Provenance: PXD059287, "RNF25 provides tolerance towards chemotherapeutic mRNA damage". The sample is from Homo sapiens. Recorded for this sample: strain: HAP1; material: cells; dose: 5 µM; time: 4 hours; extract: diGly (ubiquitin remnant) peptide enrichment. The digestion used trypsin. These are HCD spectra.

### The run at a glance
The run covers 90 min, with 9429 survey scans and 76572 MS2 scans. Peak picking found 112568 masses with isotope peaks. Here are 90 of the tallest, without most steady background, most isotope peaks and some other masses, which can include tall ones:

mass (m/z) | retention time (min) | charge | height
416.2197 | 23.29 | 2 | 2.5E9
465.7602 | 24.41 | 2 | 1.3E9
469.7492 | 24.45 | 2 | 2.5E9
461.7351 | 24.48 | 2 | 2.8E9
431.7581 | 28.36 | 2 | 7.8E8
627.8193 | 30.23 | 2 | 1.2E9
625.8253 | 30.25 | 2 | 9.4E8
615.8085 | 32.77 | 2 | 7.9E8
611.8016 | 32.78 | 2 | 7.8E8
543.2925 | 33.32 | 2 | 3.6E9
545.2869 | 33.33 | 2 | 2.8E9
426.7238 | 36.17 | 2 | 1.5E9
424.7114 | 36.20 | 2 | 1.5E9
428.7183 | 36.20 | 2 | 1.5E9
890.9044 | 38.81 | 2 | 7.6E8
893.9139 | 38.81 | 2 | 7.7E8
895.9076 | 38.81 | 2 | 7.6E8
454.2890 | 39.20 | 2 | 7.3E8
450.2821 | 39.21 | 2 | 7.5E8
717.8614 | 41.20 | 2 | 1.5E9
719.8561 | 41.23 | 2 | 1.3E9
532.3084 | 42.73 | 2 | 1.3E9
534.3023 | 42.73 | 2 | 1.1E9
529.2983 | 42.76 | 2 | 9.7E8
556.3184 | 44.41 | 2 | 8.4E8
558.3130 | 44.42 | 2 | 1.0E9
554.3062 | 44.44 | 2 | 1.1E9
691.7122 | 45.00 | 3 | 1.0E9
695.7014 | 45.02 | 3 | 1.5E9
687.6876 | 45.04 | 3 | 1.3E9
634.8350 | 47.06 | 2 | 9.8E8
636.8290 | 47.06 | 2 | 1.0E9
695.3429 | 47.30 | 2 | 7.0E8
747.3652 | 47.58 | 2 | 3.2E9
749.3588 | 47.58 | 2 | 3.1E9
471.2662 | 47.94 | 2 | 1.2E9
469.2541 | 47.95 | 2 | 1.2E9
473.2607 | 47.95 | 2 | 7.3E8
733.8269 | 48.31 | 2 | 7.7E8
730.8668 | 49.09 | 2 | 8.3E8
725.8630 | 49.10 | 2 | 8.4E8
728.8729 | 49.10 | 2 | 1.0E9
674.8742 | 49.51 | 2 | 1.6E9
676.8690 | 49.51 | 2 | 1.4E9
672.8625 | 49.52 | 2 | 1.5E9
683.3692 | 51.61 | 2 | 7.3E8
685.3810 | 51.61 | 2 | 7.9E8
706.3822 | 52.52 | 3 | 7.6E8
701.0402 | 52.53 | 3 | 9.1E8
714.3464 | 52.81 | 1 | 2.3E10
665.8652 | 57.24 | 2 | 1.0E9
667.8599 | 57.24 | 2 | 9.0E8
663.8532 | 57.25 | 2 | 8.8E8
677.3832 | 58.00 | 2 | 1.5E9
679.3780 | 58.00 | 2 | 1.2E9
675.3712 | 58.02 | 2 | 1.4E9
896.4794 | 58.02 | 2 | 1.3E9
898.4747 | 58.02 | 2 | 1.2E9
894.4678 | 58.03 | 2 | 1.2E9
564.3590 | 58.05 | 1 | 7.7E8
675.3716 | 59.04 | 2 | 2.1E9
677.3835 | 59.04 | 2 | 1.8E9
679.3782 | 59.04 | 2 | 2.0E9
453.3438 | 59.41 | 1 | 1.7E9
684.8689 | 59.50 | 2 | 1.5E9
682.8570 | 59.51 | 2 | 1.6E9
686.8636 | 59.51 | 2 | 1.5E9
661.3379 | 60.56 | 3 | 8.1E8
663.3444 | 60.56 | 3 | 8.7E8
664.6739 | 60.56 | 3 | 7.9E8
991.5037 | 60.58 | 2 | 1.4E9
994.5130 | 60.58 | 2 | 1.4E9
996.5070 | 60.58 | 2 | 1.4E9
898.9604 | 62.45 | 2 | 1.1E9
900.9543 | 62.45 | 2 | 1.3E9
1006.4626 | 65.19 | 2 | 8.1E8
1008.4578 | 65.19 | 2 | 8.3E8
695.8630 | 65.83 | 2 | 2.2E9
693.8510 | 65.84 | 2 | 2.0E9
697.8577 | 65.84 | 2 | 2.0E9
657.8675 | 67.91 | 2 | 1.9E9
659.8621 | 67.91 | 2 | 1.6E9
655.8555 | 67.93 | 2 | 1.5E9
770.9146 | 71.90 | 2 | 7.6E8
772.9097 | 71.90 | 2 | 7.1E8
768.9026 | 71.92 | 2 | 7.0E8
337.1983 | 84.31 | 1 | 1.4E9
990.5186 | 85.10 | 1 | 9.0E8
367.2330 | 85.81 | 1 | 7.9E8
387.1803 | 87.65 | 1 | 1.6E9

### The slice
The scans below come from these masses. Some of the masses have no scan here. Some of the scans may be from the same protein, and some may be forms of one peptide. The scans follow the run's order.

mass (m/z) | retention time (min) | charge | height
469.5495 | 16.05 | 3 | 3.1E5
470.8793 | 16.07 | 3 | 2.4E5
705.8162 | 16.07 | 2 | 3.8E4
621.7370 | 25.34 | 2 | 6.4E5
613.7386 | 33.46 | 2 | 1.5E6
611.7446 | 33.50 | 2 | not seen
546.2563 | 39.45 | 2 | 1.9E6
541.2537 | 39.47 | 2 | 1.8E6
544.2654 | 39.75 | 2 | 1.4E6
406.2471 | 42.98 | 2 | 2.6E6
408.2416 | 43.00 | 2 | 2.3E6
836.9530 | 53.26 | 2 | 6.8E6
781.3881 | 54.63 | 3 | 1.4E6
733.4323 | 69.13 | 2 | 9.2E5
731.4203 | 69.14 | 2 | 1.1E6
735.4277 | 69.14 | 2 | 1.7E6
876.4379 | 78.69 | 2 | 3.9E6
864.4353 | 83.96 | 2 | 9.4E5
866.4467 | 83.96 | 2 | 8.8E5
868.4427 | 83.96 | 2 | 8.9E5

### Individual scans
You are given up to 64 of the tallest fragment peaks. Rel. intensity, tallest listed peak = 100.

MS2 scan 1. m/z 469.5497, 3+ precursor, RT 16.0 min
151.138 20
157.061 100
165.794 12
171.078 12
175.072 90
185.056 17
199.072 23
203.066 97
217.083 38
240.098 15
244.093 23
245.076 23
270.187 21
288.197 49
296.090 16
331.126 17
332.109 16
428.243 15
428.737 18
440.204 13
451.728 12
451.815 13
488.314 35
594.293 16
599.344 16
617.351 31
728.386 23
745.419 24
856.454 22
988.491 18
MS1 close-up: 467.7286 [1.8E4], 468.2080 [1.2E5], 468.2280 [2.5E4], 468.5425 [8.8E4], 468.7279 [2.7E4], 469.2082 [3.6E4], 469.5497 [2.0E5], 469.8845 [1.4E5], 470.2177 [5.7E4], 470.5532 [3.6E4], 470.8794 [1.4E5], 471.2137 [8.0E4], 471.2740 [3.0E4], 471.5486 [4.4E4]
Hits:
1) SDESDQQESLHK(+4) [confident]
From: Translation initiation factor eIF2B subunit beta (EIF2B2, P49770)
Fragment annotation: y1 151.14; a2 175.07; b2-H2O 185.06; ES-H2O internal 199.07; b2 203.07; ES internal 217.08; DQ internal 244.09; DE internal 245.08; y2-H2O 270.19; y2 288.20; SDQ internal 331.13; b3 332.11; y4 488.31; y5-H2O 599.34; y5 617.35; y6-NH3 728.39; y6 745.42; y7-NH3 856.45; y8 988.49

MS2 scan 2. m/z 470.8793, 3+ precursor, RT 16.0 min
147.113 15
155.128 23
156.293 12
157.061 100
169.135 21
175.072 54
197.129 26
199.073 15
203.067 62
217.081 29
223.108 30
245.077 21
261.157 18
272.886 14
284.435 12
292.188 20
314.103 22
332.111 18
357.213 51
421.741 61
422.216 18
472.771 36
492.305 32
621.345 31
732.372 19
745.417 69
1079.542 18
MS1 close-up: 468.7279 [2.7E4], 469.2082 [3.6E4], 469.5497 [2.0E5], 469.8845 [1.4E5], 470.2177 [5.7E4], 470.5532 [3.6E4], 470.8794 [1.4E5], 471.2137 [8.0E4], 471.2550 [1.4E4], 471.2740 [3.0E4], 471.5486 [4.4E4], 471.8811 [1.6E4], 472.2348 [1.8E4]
Relative to scan 1, the neutral mass is about 3.99 Da heavier. The peaks in common include scan 1's b2 and b3. Moved by the same mass: that scan's y1 to 155.13, y2 to 292.19, y4 to 492.31, y5 to 621.35.
Hits:
1) SDESDQQESLHK(+8) [confident]
From: Translation initiation factor eIF2B subunit beta (EIF2B2, P49770)
Fragment annotation: y1 155.13; a2 175.07; b2 203.07; y2 292.19; b3-H2O 314.10; b3 332.11; y4 492.31; y5 621.35

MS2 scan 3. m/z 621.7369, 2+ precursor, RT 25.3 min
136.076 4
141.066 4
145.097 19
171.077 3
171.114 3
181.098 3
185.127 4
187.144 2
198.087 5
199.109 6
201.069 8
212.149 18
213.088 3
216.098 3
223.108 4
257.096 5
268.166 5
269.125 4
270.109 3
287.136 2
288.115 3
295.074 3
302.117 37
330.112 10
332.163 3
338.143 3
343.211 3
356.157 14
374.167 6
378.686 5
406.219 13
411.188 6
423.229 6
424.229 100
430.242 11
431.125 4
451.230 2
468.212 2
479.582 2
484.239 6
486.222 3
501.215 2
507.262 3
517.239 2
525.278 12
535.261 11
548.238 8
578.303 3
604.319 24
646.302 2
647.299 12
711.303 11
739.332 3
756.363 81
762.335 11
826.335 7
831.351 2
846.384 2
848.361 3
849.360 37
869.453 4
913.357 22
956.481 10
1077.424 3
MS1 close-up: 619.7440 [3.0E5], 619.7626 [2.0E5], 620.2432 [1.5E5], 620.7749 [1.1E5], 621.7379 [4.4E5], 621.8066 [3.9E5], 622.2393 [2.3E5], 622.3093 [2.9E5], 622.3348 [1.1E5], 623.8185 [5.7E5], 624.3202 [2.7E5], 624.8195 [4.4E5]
Hits:
1) TC[+125.0477]SDYSEM[+15.9949]R[+10.0083] [leaning]
From: Disks large homolog 5 (DLG5, Q8TDM6), if the peptide is right
Fragment annotation: imm Y 136.08; y1 185.13; y2-CH4SO 268.17; a2 302.12; b2 330.11; y2 332.16; y5(2+) 356.16; y4-CH4SO 484.24; y4 548.24; y5-CH4SO 647.30; y5 711.30; y6-CH4SO 762.34; y6 826.34; y7-CH4SO 849.36; y7 913.36; y8-CH4SO 1077.42

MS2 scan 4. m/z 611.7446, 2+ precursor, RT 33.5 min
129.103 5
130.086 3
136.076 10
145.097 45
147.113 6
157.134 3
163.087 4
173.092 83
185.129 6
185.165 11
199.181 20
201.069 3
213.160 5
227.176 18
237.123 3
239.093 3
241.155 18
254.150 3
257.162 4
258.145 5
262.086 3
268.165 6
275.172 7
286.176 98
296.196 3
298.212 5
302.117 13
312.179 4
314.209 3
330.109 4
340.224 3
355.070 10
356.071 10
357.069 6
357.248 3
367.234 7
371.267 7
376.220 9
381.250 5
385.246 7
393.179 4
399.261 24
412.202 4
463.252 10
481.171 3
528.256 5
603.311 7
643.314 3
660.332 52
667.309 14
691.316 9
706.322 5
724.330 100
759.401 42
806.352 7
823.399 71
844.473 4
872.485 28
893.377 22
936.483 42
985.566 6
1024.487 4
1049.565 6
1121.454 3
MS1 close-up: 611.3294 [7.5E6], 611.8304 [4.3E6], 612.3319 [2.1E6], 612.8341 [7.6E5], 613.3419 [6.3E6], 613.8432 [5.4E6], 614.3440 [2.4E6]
Hits:
1) TC[+125.0477]SDYSEMR[+6.0201] [leaning]
From: Disks large homolog 5 (DLG5, Q8TDM6), if the peptide is right
Fragment annotation: imm Y 136.08; a2 302.12; y2 312.18; b2 330.11; y4 528.26; y5 691.32; y6 806.35; y7 893.38; y8 1121.45

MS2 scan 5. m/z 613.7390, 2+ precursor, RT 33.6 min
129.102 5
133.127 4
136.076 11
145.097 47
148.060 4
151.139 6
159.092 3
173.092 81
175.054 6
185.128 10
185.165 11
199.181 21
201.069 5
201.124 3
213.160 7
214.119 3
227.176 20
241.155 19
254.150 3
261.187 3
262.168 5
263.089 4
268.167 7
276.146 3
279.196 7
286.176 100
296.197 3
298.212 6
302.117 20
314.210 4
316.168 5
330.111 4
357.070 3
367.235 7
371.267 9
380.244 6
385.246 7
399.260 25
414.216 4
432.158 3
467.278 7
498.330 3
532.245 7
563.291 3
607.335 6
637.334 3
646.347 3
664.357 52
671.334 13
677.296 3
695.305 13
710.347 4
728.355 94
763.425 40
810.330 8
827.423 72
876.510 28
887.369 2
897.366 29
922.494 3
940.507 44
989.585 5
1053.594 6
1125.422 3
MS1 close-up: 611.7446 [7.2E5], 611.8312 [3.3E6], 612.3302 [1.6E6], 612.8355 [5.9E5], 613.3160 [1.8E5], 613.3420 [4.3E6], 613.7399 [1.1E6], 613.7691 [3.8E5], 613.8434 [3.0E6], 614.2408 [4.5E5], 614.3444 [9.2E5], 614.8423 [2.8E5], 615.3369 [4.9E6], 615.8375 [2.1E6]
Hits:
1) TC[+125.0477]SDYSEMR[+10.0083] [fairly confident]
From: Disks large homolog 5 (DLG5, Q8TDM6)
Fragment annotation: imm Y 136.08; y1 185.13; a2 302.12; y2 316.17; b2 330.11; y4 532.25; y5-H2O 677.30; y5 695.31; y6 810.33; y7 897.37; y8 1125.42

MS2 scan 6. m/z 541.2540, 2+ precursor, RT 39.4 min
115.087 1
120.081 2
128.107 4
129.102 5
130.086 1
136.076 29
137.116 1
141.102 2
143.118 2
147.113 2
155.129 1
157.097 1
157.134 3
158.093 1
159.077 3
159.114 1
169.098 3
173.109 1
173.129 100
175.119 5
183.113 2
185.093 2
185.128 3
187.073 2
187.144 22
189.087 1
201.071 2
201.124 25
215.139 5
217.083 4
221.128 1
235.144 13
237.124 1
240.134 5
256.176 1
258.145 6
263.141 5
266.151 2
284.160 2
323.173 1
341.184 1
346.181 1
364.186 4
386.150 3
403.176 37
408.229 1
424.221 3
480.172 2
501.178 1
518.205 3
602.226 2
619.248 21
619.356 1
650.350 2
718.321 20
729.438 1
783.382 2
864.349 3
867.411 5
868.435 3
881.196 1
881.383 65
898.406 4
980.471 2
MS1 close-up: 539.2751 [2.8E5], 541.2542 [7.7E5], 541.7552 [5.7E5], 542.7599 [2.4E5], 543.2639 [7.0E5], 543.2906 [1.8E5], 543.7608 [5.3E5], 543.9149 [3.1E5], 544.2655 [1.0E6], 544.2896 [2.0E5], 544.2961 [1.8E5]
Hits:
1) TVYVTDC[+125.0477]R [fairly confident]
From: Zinc finger protein 618 (ZNF618, Q5T7W0)
Fragment annotation: imm Y 136.08; y1-NH3 158.09; a2 173.13; y1 175.12; b2-H2O 183.11; TD-CO internal 189.09; b2 201.12; TD internal 217.08; VY-CO internal 235.14; VY internal 263.14; b3-H2O 346.18; b3 364.19; y2-NH3 386.15; y2 403.18; y3-NH3 501.18; y3 518.21; y4-NH3 602.23; y4 619.25; y5 718.32; y6-NH3 864.35; y6 881.38

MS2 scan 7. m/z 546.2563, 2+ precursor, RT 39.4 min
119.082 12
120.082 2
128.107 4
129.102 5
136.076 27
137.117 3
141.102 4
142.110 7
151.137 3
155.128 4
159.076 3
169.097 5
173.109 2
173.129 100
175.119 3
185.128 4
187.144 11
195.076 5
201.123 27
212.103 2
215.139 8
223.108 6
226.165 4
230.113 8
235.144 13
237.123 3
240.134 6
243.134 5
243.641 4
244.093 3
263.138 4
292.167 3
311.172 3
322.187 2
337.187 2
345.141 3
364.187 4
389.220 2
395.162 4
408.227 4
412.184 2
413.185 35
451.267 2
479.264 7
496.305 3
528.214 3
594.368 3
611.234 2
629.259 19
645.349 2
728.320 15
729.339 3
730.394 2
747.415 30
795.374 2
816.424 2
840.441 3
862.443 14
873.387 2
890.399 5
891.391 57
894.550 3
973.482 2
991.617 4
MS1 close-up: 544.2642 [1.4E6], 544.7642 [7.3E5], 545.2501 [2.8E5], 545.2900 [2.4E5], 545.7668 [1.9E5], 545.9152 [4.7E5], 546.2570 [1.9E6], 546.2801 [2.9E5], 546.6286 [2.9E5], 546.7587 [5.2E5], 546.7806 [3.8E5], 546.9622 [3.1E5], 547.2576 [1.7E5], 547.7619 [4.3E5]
Against scan 6, the neutral mass is about 10.00 Da heavier. Shared peaks include that scan's b2 and b3. Moved by the same mass: that scan's y1 to 185.13, y2 to 413.19, y3 to 528.21, y4 to 629.26, y6 to 891.39.
Hits:
1) TVYVTDC[+125.0477]R[+10.0083] [fairly confident]
From: Zinc finger protein 618 (ZNF618, Q5T7W0)
Fragment annotation: imm Y 136.08; a2 173.13; y1 185.13; b2 201.12; VY-CO internal 235.14; VY internal 263.14; b3 364.19; y2 413.19; y3 528.21; y4 629.26; y6-H2O 873.39; y6 891.39

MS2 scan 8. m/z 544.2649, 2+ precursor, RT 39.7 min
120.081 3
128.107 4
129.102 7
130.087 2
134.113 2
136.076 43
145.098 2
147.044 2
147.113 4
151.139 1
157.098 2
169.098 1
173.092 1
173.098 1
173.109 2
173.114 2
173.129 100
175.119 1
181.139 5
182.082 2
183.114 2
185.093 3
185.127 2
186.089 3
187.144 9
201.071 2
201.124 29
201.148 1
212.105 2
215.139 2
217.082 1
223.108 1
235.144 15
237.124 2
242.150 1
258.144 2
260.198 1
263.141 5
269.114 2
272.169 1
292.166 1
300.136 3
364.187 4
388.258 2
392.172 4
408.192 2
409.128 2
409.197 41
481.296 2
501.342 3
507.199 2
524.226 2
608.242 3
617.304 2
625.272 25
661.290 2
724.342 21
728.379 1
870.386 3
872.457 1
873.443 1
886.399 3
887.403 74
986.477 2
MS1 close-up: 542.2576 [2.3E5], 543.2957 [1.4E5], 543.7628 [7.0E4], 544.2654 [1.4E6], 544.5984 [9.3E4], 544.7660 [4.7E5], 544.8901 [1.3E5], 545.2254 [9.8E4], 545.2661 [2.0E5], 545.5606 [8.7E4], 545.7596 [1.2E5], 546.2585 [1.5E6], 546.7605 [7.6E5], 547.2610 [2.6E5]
Compared with scan 6, the neutral mass is about 6.02 Da heavier. Shared peaks include scan 6's b2 and b3. Moved by the same mass: that scan's y1 to 181.14, y2 to 409.20, y3 to 524.23, y4 to 625.27, y5 to 724.34.
Hits:
1) TVYVTDC[+125.0477]R[+6.0201] [fairly confident]
From: Zinc finger protein 618 (ZNF618, Q5T7W0)
Fragment annotation: imm Y 136.08; a2 173.13; y1 181.14; b2-H2O 183.11; b2 201.12; TD internal 217.08; VY-CO internal 235.14; VY internal 263.14; b3 364.19; y2-NH3 392.17; y2 409.20; y3-NH3 507.20; y3 524.23; y4-NH3 608.24; y4 625.27; y5 724.34; y6-NH3 870.39; y6 887.40; y7 986.48

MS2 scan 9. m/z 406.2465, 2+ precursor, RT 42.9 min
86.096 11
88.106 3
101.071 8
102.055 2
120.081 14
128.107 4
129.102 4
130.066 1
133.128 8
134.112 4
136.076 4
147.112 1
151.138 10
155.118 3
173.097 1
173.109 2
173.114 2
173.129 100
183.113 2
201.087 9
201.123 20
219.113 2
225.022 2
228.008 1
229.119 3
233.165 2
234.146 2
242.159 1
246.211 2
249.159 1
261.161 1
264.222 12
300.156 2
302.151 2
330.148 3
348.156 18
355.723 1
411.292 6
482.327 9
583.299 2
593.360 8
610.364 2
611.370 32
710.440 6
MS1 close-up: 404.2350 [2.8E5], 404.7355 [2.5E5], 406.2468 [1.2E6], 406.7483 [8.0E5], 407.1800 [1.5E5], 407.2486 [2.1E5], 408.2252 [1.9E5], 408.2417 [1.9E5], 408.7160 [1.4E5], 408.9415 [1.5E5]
Hits:
1) TVEAFLK(+4) [confident]
From: Translation initiation factor eIF2B subunit beta (EIF2B2, P49770) (or a close relative)
Fragment annotation: imm L/I 86.10; imm E 102.06; imm F 120.08; y1-H2O 133.13; y1-NH3 134.11; y1 151.14; a2 173.13; b2-H2O 183.11; EA internal 201.09; b2 201.12; AF internal 219.11; VE internal 229.12; FL-CO internal 233.17; y2-H2O 246.21; FL internal 261.16; y2 264.22; VEA internal 300.16; EAF-H2O internal 330.15; EAF internal 348.16; y6(2+) 355.72; y3 411.29; y4 482.33; y5-H2O 593.36; y5 611.37; y6 710.44

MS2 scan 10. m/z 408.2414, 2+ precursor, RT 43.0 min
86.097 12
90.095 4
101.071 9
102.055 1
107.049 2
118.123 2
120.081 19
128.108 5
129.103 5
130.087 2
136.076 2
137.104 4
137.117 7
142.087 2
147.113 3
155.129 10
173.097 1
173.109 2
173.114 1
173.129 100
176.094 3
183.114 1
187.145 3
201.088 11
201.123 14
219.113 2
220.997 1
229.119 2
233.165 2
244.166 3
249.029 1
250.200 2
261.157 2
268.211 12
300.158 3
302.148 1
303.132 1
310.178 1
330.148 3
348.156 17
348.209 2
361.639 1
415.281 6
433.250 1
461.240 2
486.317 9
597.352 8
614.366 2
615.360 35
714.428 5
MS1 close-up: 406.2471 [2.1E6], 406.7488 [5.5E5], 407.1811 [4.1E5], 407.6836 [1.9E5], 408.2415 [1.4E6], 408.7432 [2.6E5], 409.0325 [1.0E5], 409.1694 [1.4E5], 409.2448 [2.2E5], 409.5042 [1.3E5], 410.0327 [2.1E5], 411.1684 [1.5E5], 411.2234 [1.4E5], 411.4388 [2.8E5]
Against scan 9, the neutral mass is about 3.99 Da heavier. The peaks in common include that scan's b2. Shifted by that mass: that scan's y1 to 155.13, y2 to 268.21, y3 to 415.28, y4 to 486.32, y5 to 615.36.
Hits:
1) TVEAFLK(+8) [confident]
From: Translation initiation factor eIF2B subunit beta (EIF2B2, P49770) (or a close relative)
Fragment annotation: imm L/I 86.10; imm E 102.06; imm F 120.08; y1-H2O 137.12; y1 155.13; a2 173.13; b2-H2O 183.11; EA internal 201.09; b2 201.12; AF internal 219.11; VE internal 229.12; y2-H2O 250.20; y2 268.21; VEA internal 300.16; EAF-H2O internal 330.15; EAF internal 348.16; y3 415.28; EAFL internal 461.24; y4 486.32; y5-H2O 597.35; y5 615.36; y6 714.43

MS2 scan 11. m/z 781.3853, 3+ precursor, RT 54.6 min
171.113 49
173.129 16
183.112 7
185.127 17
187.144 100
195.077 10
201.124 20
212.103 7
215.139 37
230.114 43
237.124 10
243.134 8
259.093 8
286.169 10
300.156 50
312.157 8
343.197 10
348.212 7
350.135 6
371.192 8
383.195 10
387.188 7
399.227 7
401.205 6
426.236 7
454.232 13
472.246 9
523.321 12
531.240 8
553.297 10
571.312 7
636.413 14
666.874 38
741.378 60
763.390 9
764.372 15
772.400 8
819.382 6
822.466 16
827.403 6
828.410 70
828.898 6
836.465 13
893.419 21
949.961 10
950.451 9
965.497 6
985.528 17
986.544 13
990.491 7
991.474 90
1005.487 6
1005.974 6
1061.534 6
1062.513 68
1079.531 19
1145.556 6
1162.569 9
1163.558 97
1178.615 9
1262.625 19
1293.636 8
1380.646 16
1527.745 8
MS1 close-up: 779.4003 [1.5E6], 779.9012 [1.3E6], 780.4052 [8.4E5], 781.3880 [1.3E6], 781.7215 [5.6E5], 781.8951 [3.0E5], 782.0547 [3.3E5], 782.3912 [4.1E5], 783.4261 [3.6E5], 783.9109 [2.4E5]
Hits:
1) TITQIEEFSDVNEGEK(+8)EVMK(+8) [confident]
From: Polycomb protein SUZ12 (SUZ12, Q15022)
Fragment annotation: a2 187.14; b2 215.14; y2 286.17; ITQ internal 343.20; FSD internal 350.14; QIE internal 371.19; b4-H2O 426.24; TQIE internal 472.25; y13(2+) 764.37; y14(2+) 828.90; y7 836.47; y15(2+) 893.42; y16(2+) 949.96; y8 965.50; y17-NH3(2+) 1005.49; y9-H2O 1061.53; y9-NH3 1062.51; y9 1079.53; y10 1178.62; y11 1293.64; y13 1527.75

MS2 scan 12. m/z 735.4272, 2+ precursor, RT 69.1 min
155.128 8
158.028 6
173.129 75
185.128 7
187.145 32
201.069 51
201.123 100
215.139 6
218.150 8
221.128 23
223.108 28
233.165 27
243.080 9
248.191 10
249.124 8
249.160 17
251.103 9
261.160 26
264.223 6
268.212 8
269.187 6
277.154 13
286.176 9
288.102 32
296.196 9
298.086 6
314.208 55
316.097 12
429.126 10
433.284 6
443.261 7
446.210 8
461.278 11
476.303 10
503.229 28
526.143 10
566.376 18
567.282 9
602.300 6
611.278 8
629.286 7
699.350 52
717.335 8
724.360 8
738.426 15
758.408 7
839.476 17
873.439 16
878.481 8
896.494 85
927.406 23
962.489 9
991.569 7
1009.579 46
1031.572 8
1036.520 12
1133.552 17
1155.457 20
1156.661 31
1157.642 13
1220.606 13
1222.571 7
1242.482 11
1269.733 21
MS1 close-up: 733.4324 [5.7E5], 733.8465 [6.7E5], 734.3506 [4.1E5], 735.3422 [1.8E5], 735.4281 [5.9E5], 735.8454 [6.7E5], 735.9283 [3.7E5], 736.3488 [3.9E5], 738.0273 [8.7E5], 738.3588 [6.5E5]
Hits:
1) TVLFLGTGDGQLLK(+8) [confident]
From: Plexin-C1 (PLXNC1, O60486)
Fragment annotation: y1 155.13; a2 173.13; b2 201.12; LF-CO internal 233.17; LF internal 261.16; y2 268.21; b3-H2O 296.20; b3 314.21; a4 433.28; b4-H2O 443.26; b4 461.28; y5 566.38; y7 738.43; y8 839.48; y9-H2O 878.48; y9 896.49; y10-H2O 991.57; y10 1009.58; y11 1156.66; y12 1269.73

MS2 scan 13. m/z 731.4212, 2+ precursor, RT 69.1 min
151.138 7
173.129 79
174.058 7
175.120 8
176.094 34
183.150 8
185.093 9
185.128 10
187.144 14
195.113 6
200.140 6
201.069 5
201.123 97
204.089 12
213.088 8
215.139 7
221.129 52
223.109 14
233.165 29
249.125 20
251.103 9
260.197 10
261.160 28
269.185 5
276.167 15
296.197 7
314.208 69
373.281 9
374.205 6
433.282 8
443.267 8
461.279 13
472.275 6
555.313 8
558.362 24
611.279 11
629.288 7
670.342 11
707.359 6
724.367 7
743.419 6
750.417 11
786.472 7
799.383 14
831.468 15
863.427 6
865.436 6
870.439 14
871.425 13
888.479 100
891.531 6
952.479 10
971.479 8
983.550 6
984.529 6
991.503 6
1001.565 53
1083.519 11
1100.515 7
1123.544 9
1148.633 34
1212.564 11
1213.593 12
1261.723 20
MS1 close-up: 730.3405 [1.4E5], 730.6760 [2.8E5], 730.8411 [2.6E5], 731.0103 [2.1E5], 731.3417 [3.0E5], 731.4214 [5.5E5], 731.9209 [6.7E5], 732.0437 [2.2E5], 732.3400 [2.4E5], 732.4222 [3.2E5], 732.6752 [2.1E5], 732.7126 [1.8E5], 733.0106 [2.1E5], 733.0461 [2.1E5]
Compared with scan 12, this peptide measures about 8.01 Da lighter. Shared peaks include scan 12's b2, b3 and b4. Moved by the same mass: that scan's y2 to 260.20, y5 to 558.36, y9 to 888.48, y10 to 1001.57, y11 to 1148.63.
Hits:
1) TVLFLGTGDGQLLK [confident]
From: Plexin-C1 (PLXNC1, O60486)
Fragment annotation: a2 173.13; b2 201.12; LF-CO internal 233.17; y2 260.20; LF internal 261.16; b3-H2O 296.20; b3 314.21; y3 373.28; a4 433.28; b4-H2O 443.27; b4 461.28; y5 558.36; y9 888.48; y10-H2O 983.55; y10-NH3 984.53; y10 1001.57; y11 1148.63; y12 1261.72

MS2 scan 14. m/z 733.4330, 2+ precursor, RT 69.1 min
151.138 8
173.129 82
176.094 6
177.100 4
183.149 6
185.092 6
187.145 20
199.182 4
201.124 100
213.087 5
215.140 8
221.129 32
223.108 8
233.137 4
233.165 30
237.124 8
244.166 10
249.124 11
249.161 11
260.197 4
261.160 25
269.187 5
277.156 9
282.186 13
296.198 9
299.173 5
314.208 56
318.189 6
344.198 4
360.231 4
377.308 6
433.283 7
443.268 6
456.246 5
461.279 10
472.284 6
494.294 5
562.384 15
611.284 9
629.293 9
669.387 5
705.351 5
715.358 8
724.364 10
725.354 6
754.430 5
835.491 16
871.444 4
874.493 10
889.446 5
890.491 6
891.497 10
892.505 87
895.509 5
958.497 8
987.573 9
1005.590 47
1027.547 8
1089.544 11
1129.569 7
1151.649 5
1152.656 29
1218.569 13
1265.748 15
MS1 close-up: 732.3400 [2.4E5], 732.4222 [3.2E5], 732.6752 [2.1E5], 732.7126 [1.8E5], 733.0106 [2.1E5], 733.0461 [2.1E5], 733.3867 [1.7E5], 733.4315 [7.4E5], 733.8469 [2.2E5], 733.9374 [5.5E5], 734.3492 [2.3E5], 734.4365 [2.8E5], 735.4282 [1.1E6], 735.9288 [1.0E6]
Relative to scan 13, the neutral mass is about 4.02 Da heavier. Shared peaks include scan 13's b2, b3 and b4. Moved by the same mass: scan 13's y3 to 377.31, y5 to 562.38, y9 to 892.51, y10 to 1005.59, y11 to 1152.66.
Hits:
1) TVLFLGTGDGQLLK(+4) [confident]
From: Plexin-C1 (PLXNC1, O60486)
Fragment annotation: y1 151.14; a2 173.13; b2 201.12; LF-CO internal 233.17; LF internal 261.16; b3-H2O 296.20; GQL internal 299.17; b3 314.21; VLF internal 360.23; y3 377.31; a4 433.28; b4-H2O 443.27; b4 461.28; y10-H2O(2+) 494.29; y5 562.38; y8 835.49; y9-H2O 874.49; y9 892.51; y10-H2O 987.57; y10 1005.59; b11 1089.54; y11 1152.66; y12 1265.75

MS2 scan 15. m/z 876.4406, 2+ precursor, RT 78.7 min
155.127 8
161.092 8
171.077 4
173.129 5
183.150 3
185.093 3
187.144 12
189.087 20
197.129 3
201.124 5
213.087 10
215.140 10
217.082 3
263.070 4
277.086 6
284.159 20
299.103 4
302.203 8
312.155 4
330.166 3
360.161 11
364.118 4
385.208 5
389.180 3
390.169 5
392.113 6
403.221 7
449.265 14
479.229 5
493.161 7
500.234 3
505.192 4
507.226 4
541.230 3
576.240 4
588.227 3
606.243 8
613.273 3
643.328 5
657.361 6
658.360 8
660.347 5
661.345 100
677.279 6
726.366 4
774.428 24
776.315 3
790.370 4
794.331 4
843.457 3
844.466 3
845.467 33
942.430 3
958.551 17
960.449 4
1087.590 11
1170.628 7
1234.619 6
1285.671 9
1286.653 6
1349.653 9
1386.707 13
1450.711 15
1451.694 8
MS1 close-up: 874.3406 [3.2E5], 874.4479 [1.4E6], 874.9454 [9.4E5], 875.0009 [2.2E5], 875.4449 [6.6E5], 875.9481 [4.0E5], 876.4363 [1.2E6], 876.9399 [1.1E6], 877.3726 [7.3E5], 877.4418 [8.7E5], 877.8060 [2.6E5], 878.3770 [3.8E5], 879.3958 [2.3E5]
Hits:
1) TSITDM(ox)ELALPDFFK(+8) [confident]
From: Cartilage-associated protein (CRTAP, O75718)
Fragment annotation: y1 155.13; a2 161.09; b2-H2O 171.08; SI-CO internal 173.13; PD-CO internal 185.09; IT-CO internal 187.14; b2 189.09; IT-H2O internal 197.13; SI internal 201.12; PD internal 213.09; IT internal 215.14; TD internal 217.08; DM(ox) internal 263.07; M(ox)E internal 277.09; b3-H2O 284.16; ITD-H2O internal 312.16; ITD internal 330.17; TDM(ox) internal 364.12; b4-H2O 385.21; M(ox)EL internal 390.17; DM(ox)E internal 392.11; b4 403.22; y3 449.27; TDM(ox)E internal 493.16; b5-H2O 500.23; PDFF internal 507.23; y5-H2O 643.33; y5 661.35; y6 774.43; b7-H2O 776.32; b7 794.33; y7 845.47; y8 958.55; y9 1087.59; y10-CH4SO 1170.63; y10 1234.62; y11 1349.65; y12-CH4SO 1386.71; y12 1450.71

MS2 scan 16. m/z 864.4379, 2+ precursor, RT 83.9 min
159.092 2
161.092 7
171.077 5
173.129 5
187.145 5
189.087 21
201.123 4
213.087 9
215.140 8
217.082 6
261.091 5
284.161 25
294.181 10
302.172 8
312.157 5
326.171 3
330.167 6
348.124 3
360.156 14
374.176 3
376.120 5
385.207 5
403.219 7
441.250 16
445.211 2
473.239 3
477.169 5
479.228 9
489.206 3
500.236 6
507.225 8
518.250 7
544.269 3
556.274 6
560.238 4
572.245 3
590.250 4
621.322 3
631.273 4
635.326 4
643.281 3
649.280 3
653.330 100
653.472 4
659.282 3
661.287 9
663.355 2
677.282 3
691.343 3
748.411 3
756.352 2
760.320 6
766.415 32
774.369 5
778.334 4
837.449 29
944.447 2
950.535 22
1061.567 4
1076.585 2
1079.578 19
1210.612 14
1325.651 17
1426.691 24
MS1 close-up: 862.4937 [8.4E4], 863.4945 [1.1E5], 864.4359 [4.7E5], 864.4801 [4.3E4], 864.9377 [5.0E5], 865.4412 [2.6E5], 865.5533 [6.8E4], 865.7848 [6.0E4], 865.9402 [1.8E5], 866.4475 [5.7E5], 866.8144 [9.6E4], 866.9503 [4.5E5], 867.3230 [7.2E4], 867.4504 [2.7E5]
Against scan 15, this peptide measures about 24.01 Da lighter. Recurring here: that scan's b2 and b4. Shifted by that mass: that scan's y10 to 1210.61, y11 to 1325.65, y12 to 1426.69.
Hits:
1) TSITDMELALPDFFK [confident]
From: Cartilage-associated protein (CRTAP, O75718)
Fragment annotation: a2 161.09; b2-H2O 171.08; SI-CO internal 173.13; IT-CO internal 187.15; b2 189.09; SI internal 201.12; PD internal 213.09; IT internal 215.14; TD internal 217.08; ME internal 261.09; b3-H2O 284.16; y2 294.18; b3 302.17; ITD-H2O internal 312.16; LPD internal 326.17; ITD internal 330.17; TDM internal 348.12; PDF internal 360.16; MEL internal 374.18; DME internal 376.12; b4-H2O 385.21; b4 403.22; y3 441.25; MELA internal 445.21; LPDF internal 473.24; TDME internal 477.17; b5-H2O 500.24; PDFF internal 507.23; b5 518.25; y4 556.27; b6-H2O 631.27; y5-H2O 635.33; b6 649.28; y5 653.33; y6-H2O 748.41; b7-H2O 760.32; y6 766.42; b7 778.33; y7 837.45; b9-H2O 944.45; y8 950.54; y9-H2O 1061.57; y9 1079.58; y10 1210.61; y11 1325.65; y12 1426.69

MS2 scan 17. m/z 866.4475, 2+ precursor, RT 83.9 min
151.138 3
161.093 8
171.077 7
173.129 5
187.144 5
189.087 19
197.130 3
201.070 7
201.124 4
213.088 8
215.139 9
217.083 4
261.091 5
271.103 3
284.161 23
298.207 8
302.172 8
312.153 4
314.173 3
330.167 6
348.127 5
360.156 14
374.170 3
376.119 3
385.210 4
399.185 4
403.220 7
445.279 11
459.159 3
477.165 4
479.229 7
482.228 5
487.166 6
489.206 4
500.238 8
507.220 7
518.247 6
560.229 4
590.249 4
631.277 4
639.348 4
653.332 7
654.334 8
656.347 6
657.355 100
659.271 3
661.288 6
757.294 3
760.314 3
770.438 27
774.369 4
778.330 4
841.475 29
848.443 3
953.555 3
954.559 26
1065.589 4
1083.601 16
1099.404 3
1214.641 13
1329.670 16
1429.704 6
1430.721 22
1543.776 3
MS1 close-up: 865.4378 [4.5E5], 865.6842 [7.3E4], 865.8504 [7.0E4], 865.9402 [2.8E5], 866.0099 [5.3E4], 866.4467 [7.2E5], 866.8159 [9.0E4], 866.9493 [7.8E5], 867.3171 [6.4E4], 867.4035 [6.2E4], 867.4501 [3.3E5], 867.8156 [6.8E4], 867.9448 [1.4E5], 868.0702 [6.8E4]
Against scan 16, this peptide measures about 4.02 Da heavier. Recurring here: scan 16's b2, b3, b4, b5 and b7. Shifted by that mass: scan 16's y2 to 298.21, y3 to 445.28, y5 to 657.36, y6 to 770.44, y7 to 841.48.
Hits:
1) TSITDMELALPDFFK(+4) [confident]
From: Cartilage-associated protein (CRTAP, O75718)
Fragment annotation: y1 151.14; a2 161.09; b2-H2O 171.08; SI-CO internal 173.13; IT-CO internal 187.14; b2 189.09; IT-H2O internal 197.13; SI internal 201.12; PD internal 213.09; IT internal 215.14; TD internal 217.08; ME internal 261.09; b3-H2O 284.16; y2 298.21; b3 302.17; ITD-H2O internal 312.15; ELA internal 314.17; ITD internal 330.17; PDF internal 360.16; DME internal 376.12; b4-H2O 385.21; b4 403.22; y3 445.28; TDME internal 477.17; b5-H2O 500.24; b5 518.25; b6-H2O 631.28; y5-H2O 639.35; y5 657.36; b7-H2O 760.31; y6 770.44; b7 778.33; y7 841.48; y8 954.56; y9-H2O 1065.59; y9 1083.60; y10 1214.64; y11 1329.67; y12 1430.72

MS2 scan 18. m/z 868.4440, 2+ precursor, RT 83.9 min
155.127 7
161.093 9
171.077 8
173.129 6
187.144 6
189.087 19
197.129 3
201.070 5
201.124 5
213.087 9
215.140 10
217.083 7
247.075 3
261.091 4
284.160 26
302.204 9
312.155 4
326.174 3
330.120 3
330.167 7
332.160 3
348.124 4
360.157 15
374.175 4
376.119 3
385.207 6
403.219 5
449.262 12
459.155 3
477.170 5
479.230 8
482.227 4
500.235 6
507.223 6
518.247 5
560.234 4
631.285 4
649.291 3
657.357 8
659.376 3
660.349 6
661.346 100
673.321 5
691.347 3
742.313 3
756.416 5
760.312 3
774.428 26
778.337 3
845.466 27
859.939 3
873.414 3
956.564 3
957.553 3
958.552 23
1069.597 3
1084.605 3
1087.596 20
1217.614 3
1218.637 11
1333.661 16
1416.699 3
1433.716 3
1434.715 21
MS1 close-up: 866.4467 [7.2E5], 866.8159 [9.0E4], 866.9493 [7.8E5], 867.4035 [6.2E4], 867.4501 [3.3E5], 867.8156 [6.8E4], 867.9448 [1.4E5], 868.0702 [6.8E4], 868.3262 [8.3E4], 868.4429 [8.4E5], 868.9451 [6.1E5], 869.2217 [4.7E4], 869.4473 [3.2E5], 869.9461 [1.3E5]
Against scan 16, the neutral mass is about 8.01 Da heavier. The peaks in common include scan 16's b2, b4, b5, b6 and b7. Shifted by that mass: scan 16's y3 to 449.26, y5 to 661.35, y6 to 774.43, y7 to 845.47, y8 to 958.55.
Hits:
1) TSITDMELALPDFFK(+8) [confident]
From: Cartilage-associated protein (CRTAP, O75718)
Fragment annotation: y1 155.13; a2 161.09; b2-H2O 171.08; SI-CO internal 173.13; IT-CO internal 187.14; b2 189.09; IT-H2O internal 197.13; SI internal 201.12; PD internal 213.09; IT internal 215.14; TD internal 217.08; DM internal 247.08; ME internal 261.09; b3-H2O 284.16; ITD-H2O internal 312.16; LPD internal 326.17; ITD internal 330.17; TDM internal 348.12; PDF internal 360.16; MEL internal 374.18; DME internal 376.12; b4-H2O 385.21; b4 403.22; y3 449.26; TDME internal 477.17; b5-H2O 500.24; PDFF internal 507.22; b5 518.25; b6 649.29; y5 661.35; y6-H2O 756.42; b7-H2O 760.31; y6 774.43; b7 778.34; y7 845.47; b8-H2O 873.41; y8 958.55; y9 1087.60; y10 1218.64; y11 1333.66; y12 1434.72

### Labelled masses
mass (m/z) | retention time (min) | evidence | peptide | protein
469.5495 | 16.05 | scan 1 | SDESDQQESLHK(+4) | EIF2B2
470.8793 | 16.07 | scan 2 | SDESDQQESLHK(+8) | EIF2B2
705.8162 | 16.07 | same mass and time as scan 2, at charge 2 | SDESDQQESLHK(+8) | EIF2B2
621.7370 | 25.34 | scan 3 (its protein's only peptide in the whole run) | TC[+125.0477]SDYSEM[+15.9949]R[+10.0083] (uncertain) | DLG5, if the peptide is right (rests on one peptide)
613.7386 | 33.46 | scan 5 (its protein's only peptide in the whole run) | TC[+125.0477]SDYSEMR[+10.0083] | DLG5 (rests on one peptide)
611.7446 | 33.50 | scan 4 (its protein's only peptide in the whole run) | TC[+125.0477]SDYSEMR[+6.0201] (uncertain) | DLG5, if the peptide is right (rests on one peptide)
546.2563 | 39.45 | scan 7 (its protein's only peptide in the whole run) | TVYVTDC[+125.0477]R[+10.0083] | ZNF618 (rests on one peptide)
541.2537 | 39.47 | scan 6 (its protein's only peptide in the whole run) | TVYVTDC[+125.0477]R | ZNF618 (rests on one peptide)
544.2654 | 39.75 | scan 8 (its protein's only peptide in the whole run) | TVYVTDC[+125.0477]R[+6.0201] | ZNF618 (rests on one peptide)
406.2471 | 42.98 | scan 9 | TVEAFLK(+4) | EIF2B2 (or a close relative)
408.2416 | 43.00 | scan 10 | TVEAFLK(+8) | EIF2B2 (or a close relative)
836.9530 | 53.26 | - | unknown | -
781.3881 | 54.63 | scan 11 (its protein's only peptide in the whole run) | TITQIEEFSDVNEGEK(+8)EVMK(+8) | SUZ12 (rests on one peptide)
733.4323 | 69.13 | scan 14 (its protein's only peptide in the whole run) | TVLFLGTGDGQLLK(+4) | PLXNC1 (rests on one peptide)
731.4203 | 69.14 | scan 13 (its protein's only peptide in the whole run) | TVLFLGTGDGQLLK | PLXNC1 (rests on one peptide)
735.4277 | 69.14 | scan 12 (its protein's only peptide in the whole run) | TVLFLGTGDGQLLK(+8) | PLXNC1 (rests on one peptide)
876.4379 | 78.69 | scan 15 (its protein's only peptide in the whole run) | TSITDM(ox)ELALPDFFK(+8) | CRTAP (rests on one peptide)
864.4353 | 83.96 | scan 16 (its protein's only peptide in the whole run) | TSITDMELALPDFFK | CRTAP (rests on one peptide)
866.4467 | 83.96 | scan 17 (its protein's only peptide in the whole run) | TSITDMELALPDFFK(+4) | CRTAP (rests on one peptide)
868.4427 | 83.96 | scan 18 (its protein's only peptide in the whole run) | TSITDMELALPDFFK(+8) | CRTAP (rests on one peptide)

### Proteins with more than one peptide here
- Scans 1, 2, 9 and 10: 2 peptides of Translation initiation factor eIF2B subunit beta (EIF2B2, P49770). These scans cover residues 100-111 and 173-179 of its 351 residues. 1 of the peptides could also come from a close relative.